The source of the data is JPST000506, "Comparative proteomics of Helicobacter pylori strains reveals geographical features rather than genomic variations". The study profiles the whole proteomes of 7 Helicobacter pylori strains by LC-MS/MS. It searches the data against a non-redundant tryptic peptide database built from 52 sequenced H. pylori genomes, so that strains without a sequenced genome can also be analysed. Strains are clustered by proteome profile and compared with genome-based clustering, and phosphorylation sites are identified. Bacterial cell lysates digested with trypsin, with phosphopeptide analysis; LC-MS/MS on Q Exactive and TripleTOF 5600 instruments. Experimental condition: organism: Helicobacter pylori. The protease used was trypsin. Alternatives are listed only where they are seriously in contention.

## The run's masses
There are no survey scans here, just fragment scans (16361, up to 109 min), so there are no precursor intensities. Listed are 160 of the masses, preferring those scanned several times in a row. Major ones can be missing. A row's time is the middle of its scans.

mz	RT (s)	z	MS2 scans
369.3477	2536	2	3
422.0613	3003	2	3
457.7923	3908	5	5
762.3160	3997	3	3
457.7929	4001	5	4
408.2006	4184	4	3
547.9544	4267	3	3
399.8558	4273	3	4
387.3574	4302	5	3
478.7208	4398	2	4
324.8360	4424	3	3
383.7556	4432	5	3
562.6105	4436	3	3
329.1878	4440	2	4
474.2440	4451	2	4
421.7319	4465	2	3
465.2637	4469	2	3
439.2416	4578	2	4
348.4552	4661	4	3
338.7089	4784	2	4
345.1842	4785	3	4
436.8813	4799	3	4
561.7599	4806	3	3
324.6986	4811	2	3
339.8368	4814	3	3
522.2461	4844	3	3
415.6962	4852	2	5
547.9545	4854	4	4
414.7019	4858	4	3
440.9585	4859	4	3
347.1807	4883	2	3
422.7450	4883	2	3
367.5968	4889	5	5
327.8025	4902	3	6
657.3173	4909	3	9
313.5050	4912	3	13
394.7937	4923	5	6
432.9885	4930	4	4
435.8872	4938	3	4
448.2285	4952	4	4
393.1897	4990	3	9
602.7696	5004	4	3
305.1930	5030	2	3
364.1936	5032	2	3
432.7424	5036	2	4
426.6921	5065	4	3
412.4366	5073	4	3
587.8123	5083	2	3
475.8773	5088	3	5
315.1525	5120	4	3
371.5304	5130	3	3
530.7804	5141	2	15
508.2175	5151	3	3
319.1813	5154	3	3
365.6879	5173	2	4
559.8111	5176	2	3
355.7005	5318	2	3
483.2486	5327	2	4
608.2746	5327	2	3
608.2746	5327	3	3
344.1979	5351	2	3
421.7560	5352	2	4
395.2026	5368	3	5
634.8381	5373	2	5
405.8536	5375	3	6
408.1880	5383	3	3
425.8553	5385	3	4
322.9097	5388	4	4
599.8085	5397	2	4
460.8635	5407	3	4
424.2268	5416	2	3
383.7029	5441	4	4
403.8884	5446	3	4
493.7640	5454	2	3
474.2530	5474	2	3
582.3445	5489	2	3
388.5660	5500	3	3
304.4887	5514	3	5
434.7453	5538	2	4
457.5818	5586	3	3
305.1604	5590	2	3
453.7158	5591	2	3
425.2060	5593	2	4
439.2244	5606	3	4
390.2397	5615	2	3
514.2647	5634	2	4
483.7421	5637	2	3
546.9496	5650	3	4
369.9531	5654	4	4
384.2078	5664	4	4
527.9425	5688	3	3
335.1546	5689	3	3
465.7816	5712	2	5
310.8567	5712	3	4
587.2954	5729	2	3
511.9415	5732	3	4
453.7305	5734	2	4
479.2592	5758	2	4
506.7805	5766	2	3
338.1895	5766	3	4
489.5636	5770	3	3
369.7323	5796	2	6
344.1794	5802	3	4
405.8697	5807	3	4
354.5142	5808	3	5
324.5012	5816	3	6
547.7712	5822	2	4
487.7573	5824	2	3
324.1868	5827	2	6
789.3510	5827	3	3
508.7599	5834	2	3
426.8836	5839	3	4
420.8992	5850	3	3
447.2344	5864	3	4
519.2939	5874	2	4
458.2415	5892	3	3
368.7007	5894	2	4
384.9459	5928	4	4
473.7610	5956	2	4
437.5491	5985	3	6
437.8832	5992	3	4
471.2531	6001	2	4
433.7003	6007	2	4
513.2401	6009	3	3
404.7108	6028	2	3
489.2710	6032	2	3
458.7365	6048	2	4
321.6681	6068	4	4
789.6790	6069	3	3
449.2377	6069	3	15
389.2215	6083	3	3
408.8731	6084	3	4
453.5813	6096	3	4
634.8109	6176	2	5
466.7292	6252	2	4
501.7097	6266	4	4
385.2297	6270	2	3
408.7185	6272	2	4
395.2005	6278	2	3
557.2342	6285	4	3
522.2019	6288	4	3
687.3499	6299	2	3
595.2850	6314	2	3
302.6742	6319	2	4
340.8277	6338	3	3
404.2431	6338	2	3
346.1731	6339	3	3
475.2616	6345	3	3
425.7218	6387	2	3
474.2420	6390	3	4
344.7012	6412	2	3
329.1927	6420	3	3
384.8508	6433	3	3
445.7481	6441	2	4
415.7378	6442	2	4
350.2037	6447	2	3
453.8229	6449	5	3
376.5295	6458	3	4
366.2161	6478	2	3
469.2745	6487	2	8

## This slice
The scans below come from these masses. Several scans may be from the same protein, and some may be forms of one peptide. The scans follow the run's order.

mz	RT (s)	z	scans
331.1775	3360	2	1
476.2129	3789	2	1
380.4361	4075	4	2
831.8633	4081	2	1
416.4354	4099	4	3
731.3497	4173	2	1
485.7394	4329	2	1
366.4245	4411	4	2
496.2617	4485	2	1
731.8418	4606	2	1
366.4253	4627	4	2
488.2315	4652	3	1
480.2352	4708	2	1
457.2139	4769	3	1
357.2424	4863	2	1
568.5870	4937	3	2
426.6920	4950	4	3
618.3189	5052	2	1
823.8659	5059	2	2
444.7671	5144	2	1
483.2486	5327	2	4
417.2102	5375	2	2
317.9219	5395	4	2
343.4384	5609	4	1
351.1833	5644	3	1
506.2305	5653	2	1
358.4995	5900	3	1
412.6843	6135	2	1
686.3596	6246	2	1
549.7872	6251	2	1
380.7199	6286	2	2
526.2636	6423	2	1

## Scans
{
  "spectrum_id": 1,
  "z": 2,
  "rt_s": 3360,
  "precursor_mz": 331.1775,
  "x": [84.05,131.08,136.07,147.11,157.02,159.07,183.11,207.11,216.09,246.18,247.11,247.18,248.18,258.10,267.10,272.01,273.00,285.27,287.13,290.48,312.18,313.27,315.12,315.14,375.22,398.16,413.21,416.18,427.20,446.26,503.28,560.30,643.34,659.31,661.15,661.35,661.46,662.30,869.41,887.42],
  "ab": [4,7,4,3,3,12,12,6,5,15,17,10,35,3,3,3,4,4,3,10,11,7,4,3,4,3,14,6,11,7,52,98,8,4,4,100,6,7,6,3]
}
Peaks accounted for:
131.08,a2
147.11,y1
159.07,b2
216.09,b3
246.18,y2
287.13,b4
375.22,y3
398.16,b5-H2O
416.18,b5
446.26,y4
503.28,y5
560.30,y6
661.35,precursor
Suggested sequence: TGGAEVK - very high
Protein: a variant or close relative of Membrane protein (AA973_04150, A0A1A9H8U9)

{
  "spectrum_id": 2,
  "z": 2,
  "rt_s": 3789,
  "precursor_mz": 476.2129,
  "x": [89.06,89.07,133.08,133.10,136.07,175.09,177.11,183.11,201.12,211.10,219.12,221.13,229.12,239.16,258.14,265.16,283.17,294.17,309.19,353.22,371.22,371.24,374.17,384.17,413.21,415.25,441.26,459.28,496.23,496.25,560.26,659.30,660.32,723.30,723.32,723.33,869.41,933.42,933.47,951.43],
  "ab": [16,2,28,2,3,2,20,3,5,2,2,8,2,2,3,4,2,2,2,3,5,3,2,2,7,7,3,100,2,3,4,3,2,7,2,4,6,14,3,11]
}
Peaks accounted for:
211.10,b2-H2O
229.12,b2
258.14,y2-H2O
374.17,b3-H2O
413.21,y3
496.25,y4-CH4SO
560.26,y4
723.30,y5
Suggested sequence: EVYM[Oxidation]HEK - high
Protein: Transcriptional regulatory protein ArsR (arsR, O24973)

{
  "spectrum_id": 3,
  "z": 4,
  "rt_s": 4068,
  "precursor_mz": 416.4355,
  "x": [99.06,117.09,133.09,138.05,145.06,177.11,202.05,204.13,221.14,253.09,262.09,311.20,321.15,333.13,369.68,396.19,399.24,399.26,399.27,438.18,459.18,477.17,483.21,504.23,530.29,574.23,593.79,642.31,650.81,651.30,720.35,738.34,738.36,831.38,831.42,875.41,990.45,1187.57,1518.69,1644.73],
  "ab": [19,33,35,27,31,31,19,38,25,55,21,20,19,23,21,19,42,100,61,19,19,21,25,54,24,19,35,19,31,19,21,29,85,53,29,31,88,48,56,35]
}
Peaks accounted for:
145.06,b2
204.13,y2
253.09,int DH
321.15,y7++
333.13,int AM[Oxidation]N
369.68,y8++
396.19,y12+++
477.17,b5
483.21,y14+++
504.23,y6
574.23,b6
593.79,y12++
650.81,y13++
720.35,y8-H2O
738.36,y8
875.41,y9
990.45,y10
1518.69,y15
Suggested sequence: GSAM[Oxidation]NPVDHPHGGGEGK - very high
Protein: Large ribosomal subunit protein uL2 (rplB, P56030)

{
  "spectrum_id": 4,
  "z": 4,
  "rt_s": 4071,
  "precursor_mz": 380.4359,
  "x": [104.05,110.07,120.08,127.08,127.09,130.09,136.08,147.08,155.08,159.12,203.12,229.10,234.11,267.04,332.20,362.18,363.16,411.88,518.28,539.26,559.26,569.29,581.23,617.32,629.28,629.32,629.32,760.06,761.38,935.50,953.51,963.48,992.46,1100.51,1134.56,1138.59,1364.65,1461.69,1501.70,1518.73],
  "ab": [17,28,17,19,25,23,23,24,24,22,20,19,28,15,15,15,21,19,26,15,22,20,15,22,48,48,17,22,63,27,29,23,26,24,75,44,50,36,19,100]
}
Peaks accounted for:
104.05,M immonium
110.07,H immonium
127.09,a2
130.09,y1-NH3
155.08,b2
411.88,y11+++
539.26,y9++
559.26,y10-NH3++
963.48,y8
1364.65,y12
1461.69,y13
1518.73,precursor
Suggested sequence: GPMVGNHVSH[Carbamidomethyl]ANNK - very low; else GPMVGNH[Carbamidomethyl]VSHANNK - very low
The site of the modification is ambiguous.
Protein: Large ribosomal subunit protein bL28 (rpmB, A0A086RV70), if the peptide is right

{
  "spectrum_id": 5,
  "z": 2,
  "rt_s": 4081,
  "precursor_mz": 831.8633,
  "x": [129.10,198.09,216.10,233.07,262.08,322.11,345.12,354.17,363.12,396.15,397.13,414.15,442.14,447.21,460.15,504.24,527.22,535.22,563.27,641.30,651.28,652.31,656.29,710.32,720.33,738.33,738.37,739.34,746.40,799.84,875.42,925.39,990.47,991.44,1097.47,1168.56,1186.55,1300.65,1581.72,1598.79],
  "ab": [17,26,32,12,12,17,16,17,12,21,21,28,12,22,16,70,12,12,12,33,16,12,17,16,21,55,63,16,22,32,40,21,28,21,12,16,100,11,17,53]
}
Same neutral mass as scan 3, in a different charge state and at about the same time. Shared peaks include scan 3's y6, y8 and y9.
Peaks accounted for:
198.09,b3-H2O
216.10,b3
262.08,int M[Oxidation]N
345.12,b4-H2O
447.21,y5
460.15,b5-NH3
504.24,y6
535.22,int PHGGGE
641.30,y7
720.33,y8-H2O
738.37,y8
875.42,y9
925.39,b9
1168.56,y12-H2O
1186.55,y12
Suggested sequence: GSAM[Oxidation]NPVDHPHGGGEGK - high
Protein: Large ribosomal subunit protein uL2 (rplB, P56030)

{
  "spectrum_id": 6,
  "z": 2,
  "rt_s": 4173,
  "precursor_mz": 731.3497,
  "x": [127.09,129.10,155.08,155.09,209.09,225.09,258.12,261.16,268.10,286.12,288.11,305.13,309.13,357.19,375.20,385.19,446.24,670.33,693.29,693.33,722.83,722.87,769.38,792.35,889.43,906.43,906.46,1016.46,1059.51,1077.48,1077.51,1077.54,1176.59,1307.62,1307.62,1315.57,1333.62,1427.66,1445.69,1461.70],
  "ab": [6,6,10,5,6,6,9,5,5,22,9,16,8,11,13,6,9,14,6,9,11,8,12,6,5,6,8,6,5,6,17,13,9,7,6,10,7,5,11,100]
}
Peaks accounted for:
127.09,a2
129.10,y1-H2O
258.12,a3
261.16,y2
286.12,b3
309.13,int GNH
357.19,a4
375.20,y3
385.19,b4
446.24,y4
670.33,y6
693.33,b7
722.83,precursor-NH3++
769.38,y7
889.43,y8-NH3
906.46,y8
1016.46,b10
1059.51,y10-H2O
1077.51,y10
1176.59,y11
1307.62,y12
1315.57,b13
1461.70,precursor
Suggested sequence: GPMVGNHVSHANNK - very high
Protein: Large ribosomal subunit protein bL28 (rpmB, A0A086RV70)

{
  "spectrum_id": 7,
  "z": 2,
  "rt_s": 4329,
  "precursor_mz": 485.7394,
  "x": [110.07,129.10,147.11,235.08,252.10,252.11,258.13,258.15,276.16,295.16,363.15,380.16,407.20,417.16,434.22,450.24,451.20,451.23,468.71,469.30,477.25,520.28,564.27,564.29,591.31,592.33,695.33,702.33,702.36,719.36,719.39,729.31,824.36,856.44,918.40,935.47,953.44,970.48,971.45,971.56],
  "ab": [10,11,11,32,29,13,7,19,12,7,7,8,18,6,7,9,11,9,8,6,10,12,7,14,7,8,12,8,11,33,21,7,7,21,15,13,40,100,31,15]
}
Peaks accounted for:
110.07,H immonium
129.10,y1-H2O
147.11,y1
235.08,b2-NH3
252.11,b2
258.15,y2-H2O
276.16,y2
407.20,y3
450.24,int HQAI
451.20,b4
520.28,y4
564.29,b5
591.31,y5
695.33,b6
702.36,y6-NH3
719.39,y6
824.36,b7
856.44,y7
970.48,precursor
Suggested sequence: NHQAIMEK - very high
Protein: DUF342 domain-containing protein (HG562_04470, A0AAE7P6C7)

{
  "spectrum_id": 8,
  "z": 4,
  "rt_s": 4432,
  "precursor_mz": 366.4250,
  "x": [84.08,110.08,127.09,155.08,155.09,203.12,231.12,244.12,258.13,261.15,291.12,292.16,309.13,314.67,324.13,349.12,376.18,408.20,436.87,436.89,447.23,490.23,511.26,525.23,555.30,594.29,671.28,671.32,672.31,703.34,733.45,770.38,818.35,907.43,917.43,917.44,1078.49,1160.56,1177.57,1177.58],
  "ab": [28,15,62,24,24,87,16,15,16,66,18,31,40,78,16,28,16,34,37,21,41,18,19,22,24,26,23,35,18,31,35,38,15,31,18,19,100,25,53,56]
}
Against scan 6, the neutral mass is about 0.99 Da heavier. Recurring here: scan 6's y2. Moved by the same mass: scan 6's y3 to 376.18, y4 to 447.23, y6 to 671.32, y7 to 770.38, y8 to 907.43.
Peaks accounted for:
127.09,a2
258.13,a3
261.15,y2
309.13,int GNH
324.13,int HAN[Deamidated]
376.18,y3
408.20,int VGNH
436.87,y12+++
447.23,y4
671.32,y6
703.34,y13++
770.38,y7
907.43,y8
1078.49,y10
1160.56,y11-NH3
1177.57,y11
Suggested sequence: GPMVGNHVSHAN[Deamidated]NK - high
Protein: Large ribosomal subunit protein bL28 (rpmB, A0A086RV70)

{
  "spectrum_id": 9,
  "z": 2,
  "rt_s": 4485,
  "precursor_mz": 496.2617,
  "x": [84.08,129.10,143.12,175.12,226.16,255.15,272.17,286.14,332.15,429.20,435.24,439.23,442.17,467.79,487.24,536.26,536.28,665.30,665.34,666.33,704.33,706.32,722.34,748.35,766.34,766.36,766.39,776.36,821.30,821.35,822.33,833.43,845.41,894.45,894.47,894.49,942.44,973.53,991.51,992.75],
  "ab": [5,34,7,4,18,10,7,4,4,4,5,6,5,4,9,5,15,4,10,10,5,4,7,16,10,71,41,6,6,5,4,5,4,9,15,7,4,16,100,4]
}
Peaks accounted for:
84.08,K-NH3 immonium
175.12,y1
226.16,b2
255.15,y2-NH3
272.17,y2
332.15,int TET
435.24,y3
439.23,y7-NH3++
536.28,y4
748.35,y6-H2O
766.36,y6
894.47,y7
Suggested sequence: PKTETYPR - very high
Protein: Glucokinase (glk, A0A1Q2QKB4)

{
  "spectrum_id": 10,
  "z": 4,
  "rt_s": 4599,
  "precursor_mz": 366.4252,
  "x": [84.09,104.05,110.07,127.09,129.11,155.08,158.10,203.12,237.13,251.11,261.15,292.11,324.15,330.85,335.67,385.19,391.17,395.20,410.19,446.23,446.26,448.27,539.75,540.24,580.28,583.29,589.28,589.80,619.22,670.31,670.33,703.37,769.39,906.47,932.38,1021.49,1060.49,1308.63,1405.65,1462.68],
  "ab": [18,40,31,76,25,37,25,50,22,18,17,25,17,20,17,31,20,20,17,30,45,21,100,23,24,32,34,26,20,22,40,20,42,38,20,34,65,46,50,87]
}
Relative to scan 6, this peptide measures about 0.99 Da heavier. Shared peaks include that scan's b4, y2, y4, y6, y7 and y8. Shifted by that mass: that scan's y12 to 1308.63.
Peaks accounted for:
104.05,M immonium
110.07,H immonium
127.09,a2
155.08,b2
237.13,int HV
261.15,y2
335.67,y6++
385.19,b4
395.20,int VSHA
446.23,y4
539.75,y10++
580.28,y11-H2O++
583.29,y5
589.28,y11++
670.33,y6
769.39,y7
906.47,y8
1021.49,y9
1060.49,y10-H2O
1308.63,y12
1405.65,y13
1462.68,precursor
Suggested sequence: GPMVGN[Deamidated]HVSHANNK - high
Protein: Large ribosomal subunit protein bL28 (rpmB, A0A086RV70)

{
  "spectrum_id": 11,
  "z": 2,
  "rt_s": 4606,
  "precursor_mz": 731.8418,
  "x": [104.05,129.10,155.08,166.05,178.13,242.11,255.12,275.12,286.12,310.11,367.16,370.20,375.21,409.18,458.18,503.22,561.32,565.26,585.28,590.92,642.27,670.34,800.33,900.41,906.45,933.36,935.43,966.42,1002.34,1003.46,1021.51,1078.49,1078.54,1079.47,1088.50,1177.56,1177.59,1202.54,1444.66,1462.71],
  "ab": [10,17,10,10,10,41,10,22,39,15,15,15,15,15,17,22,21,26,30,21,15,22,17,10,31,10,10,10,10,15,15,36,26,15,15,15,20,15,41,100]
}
Compared with scan 6, the neutral mass is about 0.98 Da heavier. Recurring here: that scan's b3, y3, y6 and y8. Shifted by that mass: scan 6's y10 to 1078.49, y11 to 1177.56.
Peaks accounted for:
104.05,M immonium
129.10,y1-H2O
286.12,b3
375.21,y3
670.34,y6
906.45,y8
1003.46,y9-H2O
1078.49,y10
1088.50,b11
1177.56,y11
1202.54,b12
Suggested sequence: GPMVGN[Deamidated]HVSHANNK - high
Protein: Large ribosomal subunit protein bL28 (rpmB, A0A086RV70)

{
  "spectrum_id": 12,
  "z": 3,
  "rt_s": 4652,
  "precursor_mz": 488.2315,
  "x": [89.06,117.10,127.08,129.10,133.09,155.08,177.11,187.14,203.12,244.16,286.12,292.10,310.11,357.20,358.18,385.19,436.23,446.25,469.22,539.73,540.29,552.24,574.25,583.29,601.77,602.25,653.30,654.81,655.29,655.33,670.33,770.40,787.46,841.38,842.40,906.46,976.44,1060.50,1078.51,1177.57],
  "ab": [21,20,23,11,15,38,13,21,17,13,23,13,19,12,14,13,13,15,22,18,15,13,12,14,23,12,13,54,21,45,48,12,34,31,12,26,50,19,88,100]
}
The same neutral mass as scan 10, at another charge. The peaks in common include scan 10's b2, b4, y5, y6 and y8.
Peaks accounted for:
127.08,a2
129.10,y1-H2O
155.08,b2
286.12,b3
357.20,a4
385.19,b4
583.29,y5
601.77,b12++
653.30,y6-NH3
654.81,y12++
670.33,y6
906.46,y8
1060.50,y10-H2O
1078.51,y10
1177.57,y11
Suggested sequence: GPMVGN[Deamidated]HVSHANNK - high
Protein: Large ribosomal subunit protein bL28 (rpmB, A0A086RV70)

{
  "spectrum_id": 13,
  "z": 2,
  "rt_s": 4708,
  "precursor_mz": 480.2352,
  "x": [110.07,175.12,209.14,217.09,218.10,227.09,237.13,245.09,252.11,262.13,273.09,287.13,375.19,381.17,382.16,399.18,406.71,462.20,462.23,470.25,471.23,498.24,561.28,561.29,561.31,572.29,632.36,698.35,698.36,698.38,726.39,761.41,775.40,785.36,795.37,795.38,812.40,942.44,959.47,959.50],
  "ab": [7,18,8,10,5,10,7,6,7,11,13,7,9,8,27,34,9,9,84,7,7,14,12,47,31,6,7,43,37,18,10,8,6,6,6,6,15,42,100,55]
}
Peaks accounted for:
110.07,H immonium
175.12,y1
245.09,b2-NH3
287.13,y2-NH3
375.19,y3
381.17,b3-H2O
382.16,b3-NH3
399.18,b3
406.71,y7++
462.23,y4
470.25,a4
471.23,precursor-H2O++
498.24,b4
561.29,y5
698.36,y6
785.36,b7
795.37,y7-NH3
812.40,y7
959.47,precursor
Suggested sequence: FNHVSAER - very high
Protein: Glucokinase (glk, A0A1Q2QKB4)

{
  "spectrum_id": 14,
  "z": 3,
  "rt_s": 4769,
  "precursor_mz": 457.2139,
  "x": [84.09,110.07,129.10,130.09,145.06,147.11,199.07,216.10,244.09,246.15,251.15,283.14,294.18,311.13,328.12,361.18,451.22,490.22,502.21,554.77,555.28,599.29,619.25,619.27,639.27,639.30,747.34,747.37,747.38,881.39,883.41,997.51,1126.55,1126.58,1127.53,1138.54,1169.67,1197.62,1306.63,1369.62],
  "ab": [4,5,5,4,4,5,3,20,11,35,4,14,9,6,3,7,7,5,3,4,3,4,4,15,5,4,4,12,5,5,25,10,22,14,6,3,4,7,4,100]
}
Peaks accounted for:
110.07,H immonium
216.10,a2
244.09,b2
246.15,y2
361.18,y3
451.22,precursor-H2O+++
490.22,y4
554.77,y9-H2O++
599.29,y10++
619.27,y5
747.37,y6
997.51,y8
1126.55,y9
1369.62,precursor
Suggested sequence: [Carbamidomethyl]-DAELHKEEDAR - moderate; else D[Carbamidomethyl]AELHKEEDAR - very low
The site of the modification is ambiguous.
Protein: a variant or close relative of Chaperone protein DnaK (dnaK, P55994)

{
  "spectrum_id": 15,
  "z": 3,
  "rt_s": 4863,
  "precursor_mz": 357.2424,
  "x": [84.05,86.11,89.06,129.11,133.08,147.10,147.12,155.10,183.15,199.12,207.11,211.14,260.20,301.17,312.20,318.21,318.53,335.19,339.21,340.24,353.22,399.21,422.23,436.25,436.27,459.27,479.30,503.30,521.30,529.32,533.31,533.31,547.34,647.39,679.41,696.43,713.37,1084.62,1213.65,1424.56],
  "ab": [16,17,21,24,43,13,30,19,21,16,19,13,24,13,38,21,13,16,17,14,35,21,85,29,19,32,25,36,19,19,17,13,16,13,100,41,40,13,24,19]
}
Peaks accounted for: nothing assigned
Suggested sequence: unassigned

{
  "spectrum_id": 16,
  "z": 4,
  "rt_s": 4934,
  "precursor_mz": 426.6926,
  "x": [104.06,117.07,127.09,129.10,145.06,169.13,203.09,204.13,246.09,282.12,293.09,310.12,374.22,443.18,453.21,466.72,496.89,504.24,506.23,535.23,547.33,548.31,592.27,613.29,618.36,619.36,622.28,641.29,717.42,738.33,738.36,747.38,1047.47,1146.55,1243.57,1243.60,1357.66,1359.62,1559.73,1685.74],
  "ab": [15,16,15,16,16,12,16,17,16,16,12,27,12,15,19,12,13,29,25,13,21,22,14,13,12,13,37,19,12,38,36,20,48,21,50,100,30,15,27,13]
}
Against scan 3, the neutral mass is about 41.03 Da heavier. The peaks in common include scan 3's b2, y2, y6 and y8. Shifted by that mass, divided by the ion's charge: that scan's y14+++ to 496.89, y15 to 1559.73.
Peaks accounted for:
104.06,M immonium
117.07,a2
129.10,y1-H2O
145.06,b2
203.09,int AM
204.13,y2
246.09,int MN
282.12,int DH[Carbamidomethyl]-CO
310.12,int DH[Carbamidomethyl]
443.18,b5-H2O
453.21,y13+++
466.72,y9++
496.89,y14+++
504.24,y6
535.23,int PHGGGE
613.29,y12-H2O++
641.29,y7
738.36,y8
1047.47,y10
1146.55,y11
1243.57,y12
1559.73,y15
Suggested sequence: GSAMNPVDH[Carbamidomethyl]PHGGGEGK - moderate
Protein: Large ribosomal subunit protein uL2 (rplB, P56030), if the peptide is right

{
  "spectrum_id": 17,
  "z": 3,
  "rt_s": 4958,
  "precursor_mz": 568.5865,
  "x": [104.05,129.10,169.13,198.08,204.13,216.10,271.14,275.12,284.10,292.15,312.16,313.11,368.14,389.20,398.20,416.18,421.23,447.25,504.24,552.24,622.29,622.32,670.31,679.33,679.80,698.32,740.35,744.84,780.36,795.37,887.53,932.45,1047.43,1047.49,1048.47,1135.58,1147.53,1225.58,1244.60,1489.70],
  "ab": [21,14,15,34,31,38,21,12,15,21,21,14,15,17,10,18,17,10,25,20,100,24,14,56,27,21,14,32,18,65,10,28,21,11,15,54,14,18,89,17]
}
Peaks accounted for:
104.05,M immonium
204.13,y2
216.10,b3
312.16,int PVD
504.24,y6
622.29,y12++
670.31,y13-H2O++
679.33,y13++
698.32,y7
740.35,int PVDHPH[Carbamidomethyl]
744.84,y14++
780.36,y15++
795.37,y8
932.45,y9
1225.58,y12-H2O
Suggested sequence: GSAMNPVDHPH[Carbamidomethyl]GGGEGK - moderate; else GSAMNPVDHPHGGGE[Carbamidomethyl]GK - very low
The site of the modification is ambiguous.
Protein: Large ribosomal subunit protein uL2 (rplB, P56030), if the peptide is right

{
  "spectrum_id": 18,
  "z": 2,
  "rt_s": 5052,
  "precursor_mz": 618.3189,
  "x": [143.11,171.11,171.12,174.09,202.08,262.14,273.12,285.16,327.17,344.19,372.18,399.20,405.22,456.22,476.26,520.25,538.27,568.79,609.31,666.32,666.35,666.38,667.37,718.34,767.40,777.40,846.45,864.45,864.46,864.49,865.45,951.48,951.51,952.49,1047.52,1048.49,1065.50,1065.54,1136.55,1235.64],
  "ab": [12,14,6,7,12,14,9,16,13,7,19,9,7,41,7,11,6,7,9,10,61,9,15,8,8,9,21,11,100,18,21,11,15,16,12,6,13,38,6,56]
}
Peaks accounted for:
174.09,int NS-CO
202.08,int NS
262.14,y2
285.16,b3
344.19,a4
372.18,b4
399.20,y3
405.22,int PIGH
456.22,y4
476.26,y9++
520.25,int PIGHD
568.79,y11++
609.31,precursor-H2O++
666.35,y6
767.40,y7
846.45,y8-H2O
864.46,y8
951.48,y9
1047.52,y10-H2O
1048.49,y10-NH3
1065.54,y10
1136.55,y11
1235.64,precursor
Suggested sequence: VANSPTPIGHDK - very high
Protein: DUF342 domain-containing protein (HG562_04470, A0AAE7P6C7)

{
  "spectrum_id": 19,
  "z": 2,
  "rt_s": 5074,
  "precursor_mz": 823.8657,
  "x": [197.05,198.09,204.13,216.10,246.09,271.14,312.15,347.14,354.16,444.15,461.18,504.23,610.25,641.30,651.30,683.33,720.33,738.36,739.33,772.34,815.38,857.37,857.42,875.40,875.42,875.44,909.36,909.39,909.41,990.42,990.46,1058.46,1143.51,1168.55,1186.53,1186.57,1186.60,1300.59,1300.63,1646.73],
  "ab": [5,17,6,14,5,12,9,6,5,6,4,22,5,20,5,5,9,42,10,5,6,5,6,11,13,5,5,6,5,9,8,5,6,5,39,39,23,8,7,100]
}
Against scan 5, the neutral mass is about 16.00 Da lighter. Shared peaks include scan 5's b3, y6, y7, y8, y9 and y12. Moved by the same mass: scan 5's b9 to 909.39.
Peaks accounted for:
198.09,b3-H2O
204.13,y2
216.10,b3
246.09,int MN
312.15,int PVD
347.14,b4
444.15,b5-NH3
461.18,b5
504.23,y6
641.30,y7
683.33,int PVDHPH
720.33,y8-H2O
738.36,y8
772.34,b8
857.42,y9-H2O
875.42,y9
909.39,b9
990.42,y10
1143.51,b11
1168.55,y12-H2O
1186.57,y12
1300.59,y13
1646.73,precursor
Suggested sequence: GSAMNPVDHPHGGGEGK - very high
Protein: Large ribosomal subunit protein uL2 (rplB, P56030)

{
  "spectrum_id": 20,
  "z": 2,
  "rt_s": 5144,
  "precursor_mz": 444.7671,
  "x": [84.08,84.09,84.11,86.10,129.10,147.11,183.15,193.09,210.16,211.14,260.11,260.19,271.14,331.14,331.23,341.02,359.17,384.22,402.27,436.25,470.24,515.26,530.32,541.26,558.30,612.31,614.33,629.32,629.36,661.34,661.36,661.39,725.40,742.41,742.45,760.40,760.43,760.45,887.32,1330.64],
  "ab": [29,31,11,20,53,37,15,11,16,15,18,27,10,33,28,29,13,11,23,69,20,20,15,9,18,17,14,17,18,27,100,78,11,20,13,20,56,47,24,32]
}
Peaks accounted for:
84.08,K-NH3 immonium
86.10,L/I immonium
129.10,y1-H2O
147.11,y1
210.16,b2-H2O
211.14,b2-NH3
260.19,y2
271.14,b5-NH3++
331.14,int MQA
331.23,y3
359.17,int VMQ
384.22,int QAAL
402.27,y4
436.25,precursor-NH3++
470.24,b4-NH3
530.32,y5
558.30,b5
612.31,b6-NH3
629.36,b6
661.36,y6
725.40,b7-NH3
742.41,b7
760.43,y7
Suggested sequence: KVMQAALK - very high
Protein: Small ribosomal subunit protein uS3 (rpsC, P56010)

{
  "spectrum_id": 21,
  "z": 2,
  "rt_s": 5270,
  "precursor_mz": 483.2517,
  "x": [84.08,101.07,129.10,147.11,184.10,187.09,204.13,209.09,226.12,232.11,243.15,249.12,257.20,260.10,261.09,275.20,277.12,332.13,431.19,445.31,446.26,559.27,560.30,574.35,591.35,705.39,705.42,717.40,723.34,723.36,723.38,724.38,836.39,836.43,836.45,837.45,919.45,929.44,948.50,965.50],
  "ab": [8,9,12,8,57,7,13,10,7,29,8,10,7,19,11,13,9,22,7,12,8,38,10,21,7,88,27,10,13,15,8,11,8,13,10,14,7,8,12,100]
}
Peaks accounted for:
204.13,y2
226.12,b2-NH3
243.15,b2
446.26,y4
560.30,y5
723.36,y6
965.50,precursor
Suggested sequence: NKYNIEGK - moderate
Protein: Large ribosomal subunit protein uL2 (rplB, P56030), if the peptide is right

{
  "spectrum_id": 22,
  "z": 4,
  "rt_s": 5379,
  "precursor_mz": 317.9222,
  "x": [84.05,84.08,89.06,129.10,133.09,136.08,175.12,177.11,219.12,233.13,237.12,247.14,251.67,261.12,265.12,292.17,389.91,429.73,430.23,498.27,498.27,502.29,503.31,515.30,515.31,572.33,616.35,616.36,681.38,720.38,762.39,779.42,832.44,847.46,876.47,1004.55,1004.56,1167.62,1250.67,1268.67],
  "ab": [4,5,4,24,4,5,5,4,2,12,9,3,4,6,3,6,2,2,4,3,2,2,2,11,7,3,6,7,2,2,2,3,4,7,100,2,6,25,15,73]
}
Peaks accounted for:
136.08,Y immonium
175.12,y1
233.13,int PY-CO
237.12,a2
261.12,int PY
265.12,b2
292.17,int YK
429.73,y7-H2O++
430.23,y7-NH3++
498.27,y4-NH3
515.31,y4
616.36,y5
762.39,y6-NH3
779.42,y6
876.47,y7
1004.56,y8
1167.62,y9
1268.67,precursor
Suggested sequence: TYKPYTPSRR - very high
Protein: Large ribosomal subunit protein uL2 (rplB, P56030)

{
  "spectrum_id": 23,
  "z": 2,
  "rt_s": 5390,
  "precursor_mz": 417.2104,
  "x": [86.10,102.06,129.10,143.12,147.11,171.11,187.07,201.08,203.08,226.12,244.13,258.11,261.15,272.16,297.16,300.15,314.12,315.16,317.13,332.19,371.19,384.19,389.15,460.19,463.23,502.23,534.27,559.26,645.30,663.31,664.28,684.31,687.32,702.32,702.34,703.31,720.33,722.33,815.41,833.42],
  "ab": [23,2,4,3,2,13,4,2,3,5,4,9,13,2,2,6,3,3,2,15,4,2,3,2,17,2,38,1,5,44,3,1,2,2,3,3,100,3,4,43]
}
Peaks accounted for:
129.10,y1-H2O
143.12,a2
147.11,y1
171.11,b2
187.07,int GE
244.13,y2-NH3
258.11,int GEA
261.15,y2
272.16,a3
300.15,b3
315.16,y3-NH3
317.13,int MAN
332.19,y3
371.19,b4
389.15,int GEAM
463.23,y4
502.23,b5
534.27,y5
645.30,y6-H2O
663.31,y6
687.32,b7
702.32,y7-H2O
703.31,y7-NH3
720.33,y7
833.42,precursor
Suggested sequence: LGEAMANK - very high
Protein: Chaperone protein DnaK (dnaK, P55994)

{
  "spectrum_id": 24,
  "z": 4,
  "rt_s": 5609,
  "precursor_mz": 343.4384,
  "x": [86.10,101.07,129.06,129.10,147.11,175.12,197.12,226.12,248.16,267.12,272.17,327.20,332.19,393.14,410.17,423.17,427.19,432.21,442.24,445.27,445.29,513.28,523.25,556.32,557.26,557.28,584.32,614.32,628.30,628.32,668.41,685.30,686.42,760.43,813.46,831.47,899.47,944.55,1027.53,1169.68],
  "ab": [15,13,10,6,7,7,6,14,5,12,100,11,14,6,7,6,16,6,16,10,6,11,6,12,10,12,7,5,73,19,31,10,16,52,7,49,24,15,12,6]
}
Peaks accounted for:
129.10,y1-H2O
147.11,y1
248.16,y2
410.17,b4-NH3
427.19,b4
442.24,int SRPT
523.25,b5-NH3
760.43,y7
813.46,y8-H2O
831.47,y8
944.55,y9
1169.68,y11
Suggested sequence: NSPQLASRPTATK - very high
Protein: a variant or close relative of Membrane protein (AA973_04150, A0A1A9H8U9)

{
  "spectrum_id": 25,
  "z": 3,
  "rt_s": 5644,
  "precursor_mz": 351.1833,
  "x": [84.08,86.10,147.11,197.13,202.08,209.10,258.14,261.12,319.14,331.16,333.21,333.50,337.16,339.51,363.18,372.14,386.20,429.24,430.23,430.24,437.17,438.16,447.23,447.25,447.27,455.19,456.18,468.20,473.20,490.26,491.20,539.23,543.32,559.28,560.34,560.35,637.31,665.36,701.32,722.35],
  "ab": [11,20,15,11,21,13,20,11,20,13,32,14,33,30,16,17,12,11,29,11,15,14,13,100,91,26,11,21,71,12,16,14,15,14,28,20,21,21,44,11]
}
Peaks accounted for:
147.11,y1
202.08,b2
261.12,a3
333.21,y3
372.14,b4-H2O
429.24,y4-H2O
430.23,y4-NH3
447.25,y4
473.20,b5-H2O
491.20,b5
543.32,y5-NH3
560.34,y5
Suggested sequence: NSSTTLNSVK as its M+1 isotope - high
Protein: Methyl-accepting chemotaxis protein TlpB (tlpB, A0A7K1NYX8)

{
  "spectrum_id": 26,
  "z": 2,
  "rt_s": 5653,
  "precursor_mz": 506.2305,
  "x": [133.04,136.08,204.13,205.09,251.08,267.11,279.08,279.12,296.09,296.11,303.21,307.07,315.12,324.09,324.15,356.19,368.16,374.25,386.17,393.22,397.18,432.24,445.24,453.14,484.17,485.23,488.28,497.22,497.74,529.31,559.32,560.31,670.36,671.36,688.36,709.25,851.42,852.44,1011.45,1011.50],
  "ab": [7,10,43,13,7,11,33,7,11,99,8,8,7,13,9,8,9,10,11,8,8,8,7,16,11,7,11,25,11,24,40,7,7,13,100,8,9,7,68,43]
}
Peaks accounted for:
133.04,a1
136.08,Y immonium
204.13,y2
296.11,a2
315.12,int EAN
356.19,int ANAV
453.14,b3
488.28,y5
497.22,precursor-H2O++
559.32,y6
670.36,y7-H2O
688.36,y7
709.25,b6
851.42,y8
1011.45,precursor
Suggested sequence: C[Carbamidomethyl]YEANAVGK - very high
Protein: DNA repair protein RadA (radA, P56148)

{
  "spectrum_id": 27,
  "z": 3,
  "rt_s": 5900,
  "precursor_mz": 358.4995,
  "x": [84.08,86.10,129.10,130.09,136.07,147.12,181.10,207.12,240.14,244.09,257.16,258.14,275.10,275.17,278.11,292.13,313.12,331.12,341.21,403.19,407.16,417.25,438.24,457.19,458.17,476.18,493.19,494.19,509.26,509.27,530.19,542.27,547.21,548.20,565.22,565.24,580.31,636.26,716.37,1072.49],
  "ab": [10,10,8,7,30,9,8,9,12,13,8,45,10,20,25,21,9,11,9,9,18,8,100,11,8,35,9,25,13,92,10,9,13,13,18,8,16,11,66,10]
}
Peaks accounted for:
130.09,y1-NH3
136.07,Y immonium
244.09,int NE
258.14,y2-NH3
275.17,y2
278.11,b2
292.13,int YQ
407.16,b3
438.24,y3
476.18,b4-H2O
494.19,b4
509.27,y4
547.21,b5-H2O
548.20,b5-NH3
565.22,b5
580.31,y5
636.26,b6
Suggested sequence: YNESAAYQK - very high
Protein: 36 kDa antigen (HP_1488, P94851) (or a close relative)

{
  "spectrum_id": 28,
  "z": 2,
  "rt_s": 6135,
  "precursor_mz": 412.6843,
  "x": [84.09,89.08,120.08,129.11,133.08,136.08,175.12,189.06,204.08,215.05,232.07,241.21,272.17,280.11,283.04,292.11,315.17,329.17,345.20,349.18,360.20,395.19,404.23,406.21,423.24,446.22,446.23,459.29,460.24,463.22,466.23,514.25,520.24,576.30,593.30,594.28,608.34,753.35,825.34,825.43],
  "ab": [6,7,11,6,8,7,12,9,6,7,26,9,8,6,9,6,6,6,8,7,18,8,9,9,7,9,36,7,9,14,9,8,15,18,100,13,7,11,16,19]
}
Peaks accounted for:
120.08,F immonium
175.12,y1
232.07,b2
272.17,y2
446.23,y4
593.30,y5
Suggested sequence: AC[Carbamidomethyl]FSSPR - high
Protein: Ribosomal RNA small subunit methyltransferase A (rsmA, A0AAE7TSI2)

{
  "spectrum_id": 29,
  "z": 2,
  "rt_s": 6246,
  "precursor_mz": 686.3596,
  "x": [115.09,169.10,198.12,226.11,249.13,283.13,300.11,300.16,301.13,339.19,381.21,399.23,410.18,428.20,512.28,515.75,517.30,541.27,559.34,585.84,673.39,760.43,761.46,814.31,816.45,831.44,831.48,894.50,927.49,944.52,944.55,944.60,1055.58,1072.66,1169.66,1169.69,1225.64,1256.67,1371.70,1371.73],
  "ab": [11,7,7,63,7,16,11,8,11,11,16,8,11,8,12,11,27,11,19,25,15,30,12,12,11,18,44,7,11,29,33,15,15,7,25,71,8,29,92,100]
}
Relative to scan 24, this peptide measures about 0.98 Da heavier. Recurring here: scan 24's y7, y8, y9 and y11.
Peaks accounted for:
300.11,b3
410.18,b4-H2O
517.30,y5
541.27,b5
673.39,y6
760.43,y7
831.48,y8
944.55,y9
1055.58,y10-NH3
1169.66,y11
1225.64,b12
Suggested sequence: N[Deamidated]SPQLASRPTATK - high
Protein: a variant or close relative of Membrane protein (AA973_04150, A0A1A9H8U9)

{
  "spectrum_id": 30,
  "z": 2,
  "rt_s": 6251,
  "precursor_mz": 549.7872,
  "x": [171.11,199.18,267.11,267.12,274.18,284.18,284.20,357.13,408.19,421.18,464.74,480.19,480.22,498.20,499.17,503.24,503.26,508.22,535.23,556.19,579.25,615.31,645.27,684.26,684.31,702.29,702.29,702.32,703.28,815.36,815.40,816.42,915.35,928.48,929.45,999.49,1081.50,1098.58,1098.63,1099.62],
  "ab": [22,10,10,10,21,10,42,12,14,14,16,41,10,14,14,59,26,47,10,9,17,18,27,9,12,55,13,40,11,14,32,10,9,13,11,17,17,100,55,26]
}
Peaks accounted for:
171.11,b2
284.20,b3
408.19,y8++
421.18,y4
464.74,y9++
508.22,y5
645.27,y6
702.29,y7
815.40,y8
928.48,y9
999.49,y10
Suggested sequence: VALIGHSGC[Carbamidomethyl]GK - very high
Protein: ABC transporter ATP-binding protein (HG562_05910, A0AAE7TRM7)

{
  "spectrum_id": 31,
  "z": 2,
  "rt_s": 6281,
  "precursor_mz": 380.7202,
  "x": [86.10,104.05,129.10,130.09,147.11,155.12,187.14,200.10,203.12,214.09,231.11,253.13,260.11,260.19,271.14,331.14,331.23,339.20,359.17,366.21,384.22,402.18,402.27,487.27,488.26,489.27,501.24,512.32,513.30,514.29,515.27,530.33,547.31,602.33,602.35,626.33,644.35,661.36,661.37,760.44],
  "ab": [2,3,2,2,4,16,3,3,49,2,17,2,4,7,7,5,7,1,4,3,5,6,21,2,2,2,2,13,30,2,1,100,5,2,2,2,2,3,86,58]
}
Compared with scan 20, the neutral mass is about 128.09 Da lighter. Recurring here: that scan's y1, y2, y3, y4, y5 and y6.
Peaks accounted for:
86.10,L/I immonium
104.05,M immonium
129.10,y1-H2O
130.09,y1-NH3
147.11,y1
200.10,int QA
203.12,a2
231.11,b2
260.11,int MQ
260.19,y2
271.14,int QAA
331.14,int MQA
331.23,y3
359.17,b3
384.22,int QAAL
402.18,int MQAA
402.27,y4
501.24,b5
513.30,y5-NH3
530.33,y5
644.35,y6-NH3
661.37,y6
760.44,precursor
Suggested sequence: VMQAALK - very high
Protein: Small ribosomal subunit protein uS3 (rpsC, P56010)

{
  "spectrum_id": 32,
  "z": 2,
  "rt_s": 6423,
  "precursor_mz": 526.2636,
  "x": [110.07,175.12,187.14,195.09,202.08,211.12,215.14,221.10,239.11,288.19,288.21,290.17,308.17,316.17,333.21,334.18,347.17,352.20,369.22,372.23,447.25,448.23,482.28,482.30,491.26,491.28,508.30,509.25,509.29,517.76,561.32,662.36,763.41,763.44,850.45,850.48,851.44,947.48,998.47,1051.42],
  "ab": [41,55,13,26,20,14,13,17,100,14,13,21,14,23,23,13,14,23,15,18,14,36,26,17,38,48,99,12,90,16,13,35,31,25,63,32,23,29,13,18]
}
Peaks accounted for:
202.08,b2
333.21,y3
448.23,y4
561.32,y5
662.36,y6
763.41,y7
Suggested sequence: NSSTTLDSVK - very high
Protein: Methyl-accepting chemotaxis protein TlpB (tlpB, A0A7K1NYX8) (or a close relative)

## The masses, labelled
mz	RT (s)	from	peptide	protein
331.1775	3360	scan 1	TGGAEVK	a variant or close relative of Membrane protein (A0A1A9H8U9)
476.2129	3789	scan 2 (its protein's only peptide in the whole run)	EVYM[Oxidation]HEK	arsR (rests on one peptide)
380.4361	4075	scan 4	GPMVGNHVSH[Carbamidomethyl]ANNK (only a guess)	rpmB, if the peptide is right
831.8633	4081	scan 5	GSAM[Oxidation]NPVDHPHGGGEGK	rplB
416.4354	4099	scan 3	GSAM[Oxidation]NPVDHPHGGGEGK	rplB
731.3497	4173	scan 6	GPMVGNHVSHANNK	rpmB
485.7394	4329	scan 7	NHQAIMEK	DUF342 domain-containing protein (A0AAE7P6C7)
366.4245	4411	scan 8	GPMVGNHVSHAN[Deamidated]NK	rpmB
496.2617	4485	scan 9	PKTETYPR	glk
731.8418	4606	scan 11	GPMVGN[Deamidated]HVSHANNK	rpmB
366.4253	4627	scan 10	GPMVGN[Deamidated]HVSHANNK	rpmB
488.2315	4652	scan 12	GPMVGN[Deamidated]HVSHANNK	rpmB
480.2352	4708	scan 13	FNHVSAER	glk
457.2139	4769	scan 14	[Carbamidomethyl]-DAELHKEEDAR (site uncertain)	a variant or close relative of dnaK
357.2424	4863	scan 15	unlabelled	-
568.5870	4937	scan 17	GSAMNPVDHPH[Carbamidomethyl]GGGEGK (uncertain)	rplB, if the peptide is right
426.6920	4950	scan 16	GSAMNPVDH[Carbamidomethyl]PHGGGEGK (uncertain)	rplB, if the peptide is right
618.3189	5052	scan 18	VANSPTPIGHDK	DUF342 domain-containing protein (A0AAE7P6C7)
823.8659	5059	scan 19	GSAMNPVDHPHGGGEGK	rplB
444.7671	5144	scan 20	KVMQAALK	rpsC
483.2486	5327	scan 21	NKYNIEGK (uncertain)	rplB, if the peptide is right
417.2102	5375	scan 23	LGEAMANK	dnaK
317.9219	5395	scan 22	TYKPYTPSRR	rplB
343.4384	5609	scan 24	NSPQLASRPTATK	a variant or close relative of Membrane protein (A0A1A9H8U9)
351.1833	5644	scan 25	NSSTTLNSVK as its M+1 isotope	tlpB
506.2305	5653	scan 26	C[Carbamidomethyl]YEANAVGK	radA
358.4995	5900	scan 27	YNESAAYQK	HP_1488 (or a close relative)
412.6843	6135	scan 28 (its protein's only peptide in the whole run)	AC[Carbamidomethyl]FSSPR	rsmA (rests on one peptide)
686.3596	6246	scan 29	N[Deamidated]SPQLASRPTATK	a variant or close relative of Membrane protein (A0A1A9H8U9)
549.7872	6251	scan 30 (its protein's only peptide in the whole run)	VALIGHSGC[Carbamidomethyl]GK	ABC transporter ATP-binding protein (A0AAE7TRM7) (rests on one peptide)
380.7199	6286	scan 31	VMQAALK	rpsC
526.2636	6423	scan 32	NSSTTLDSVK	tlpB (or a close relative)

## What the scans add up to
- Scans 1, 24 and 29: 2 peptides of Membrane protein (AA973_04150, A0A1A9H8U9) or of its close relatives.
- Scans 3, 5, 19 and 22: 2 peptides of Large ribosomal subunit protein uL2 (rplB, P56030). These scans cover residues 5-14 and 223-239 of its 276 residues. Scans 16, 17 and 21 may belong here too.
- Scans 7 and 18: 2 peptides of DUF342 domain-containing protein (HG562_04470, A0AAE7P6C7). These scans cover residues 245-256 and 489-496 of its 614 residues.
- Scans 9 and 13: 2 peptides of Glucokinase (glk, A0A1Q2QKB4). These scans cover residues 2-9 and 189-196 of its 336 residues.
- Scans 14 and 23: 2 peptides of Chaperone protein DnaK (dnaK, P55994) or of its close relatives.
- Scans 20 and 31: 2 peptides of Small ribosomal subunit protein uS3 (rpsC, P56010). These scans cover residues 136-143 of its 234 residues.
- Scans 25 and 32: 2 peptides of Methyl-accepting chemotaxis protein TlpB (tlpB, A0A7K1NYX8). These scans cover residues 317-326 of its 565 residues. 1 of the peptides could also come from a close relative.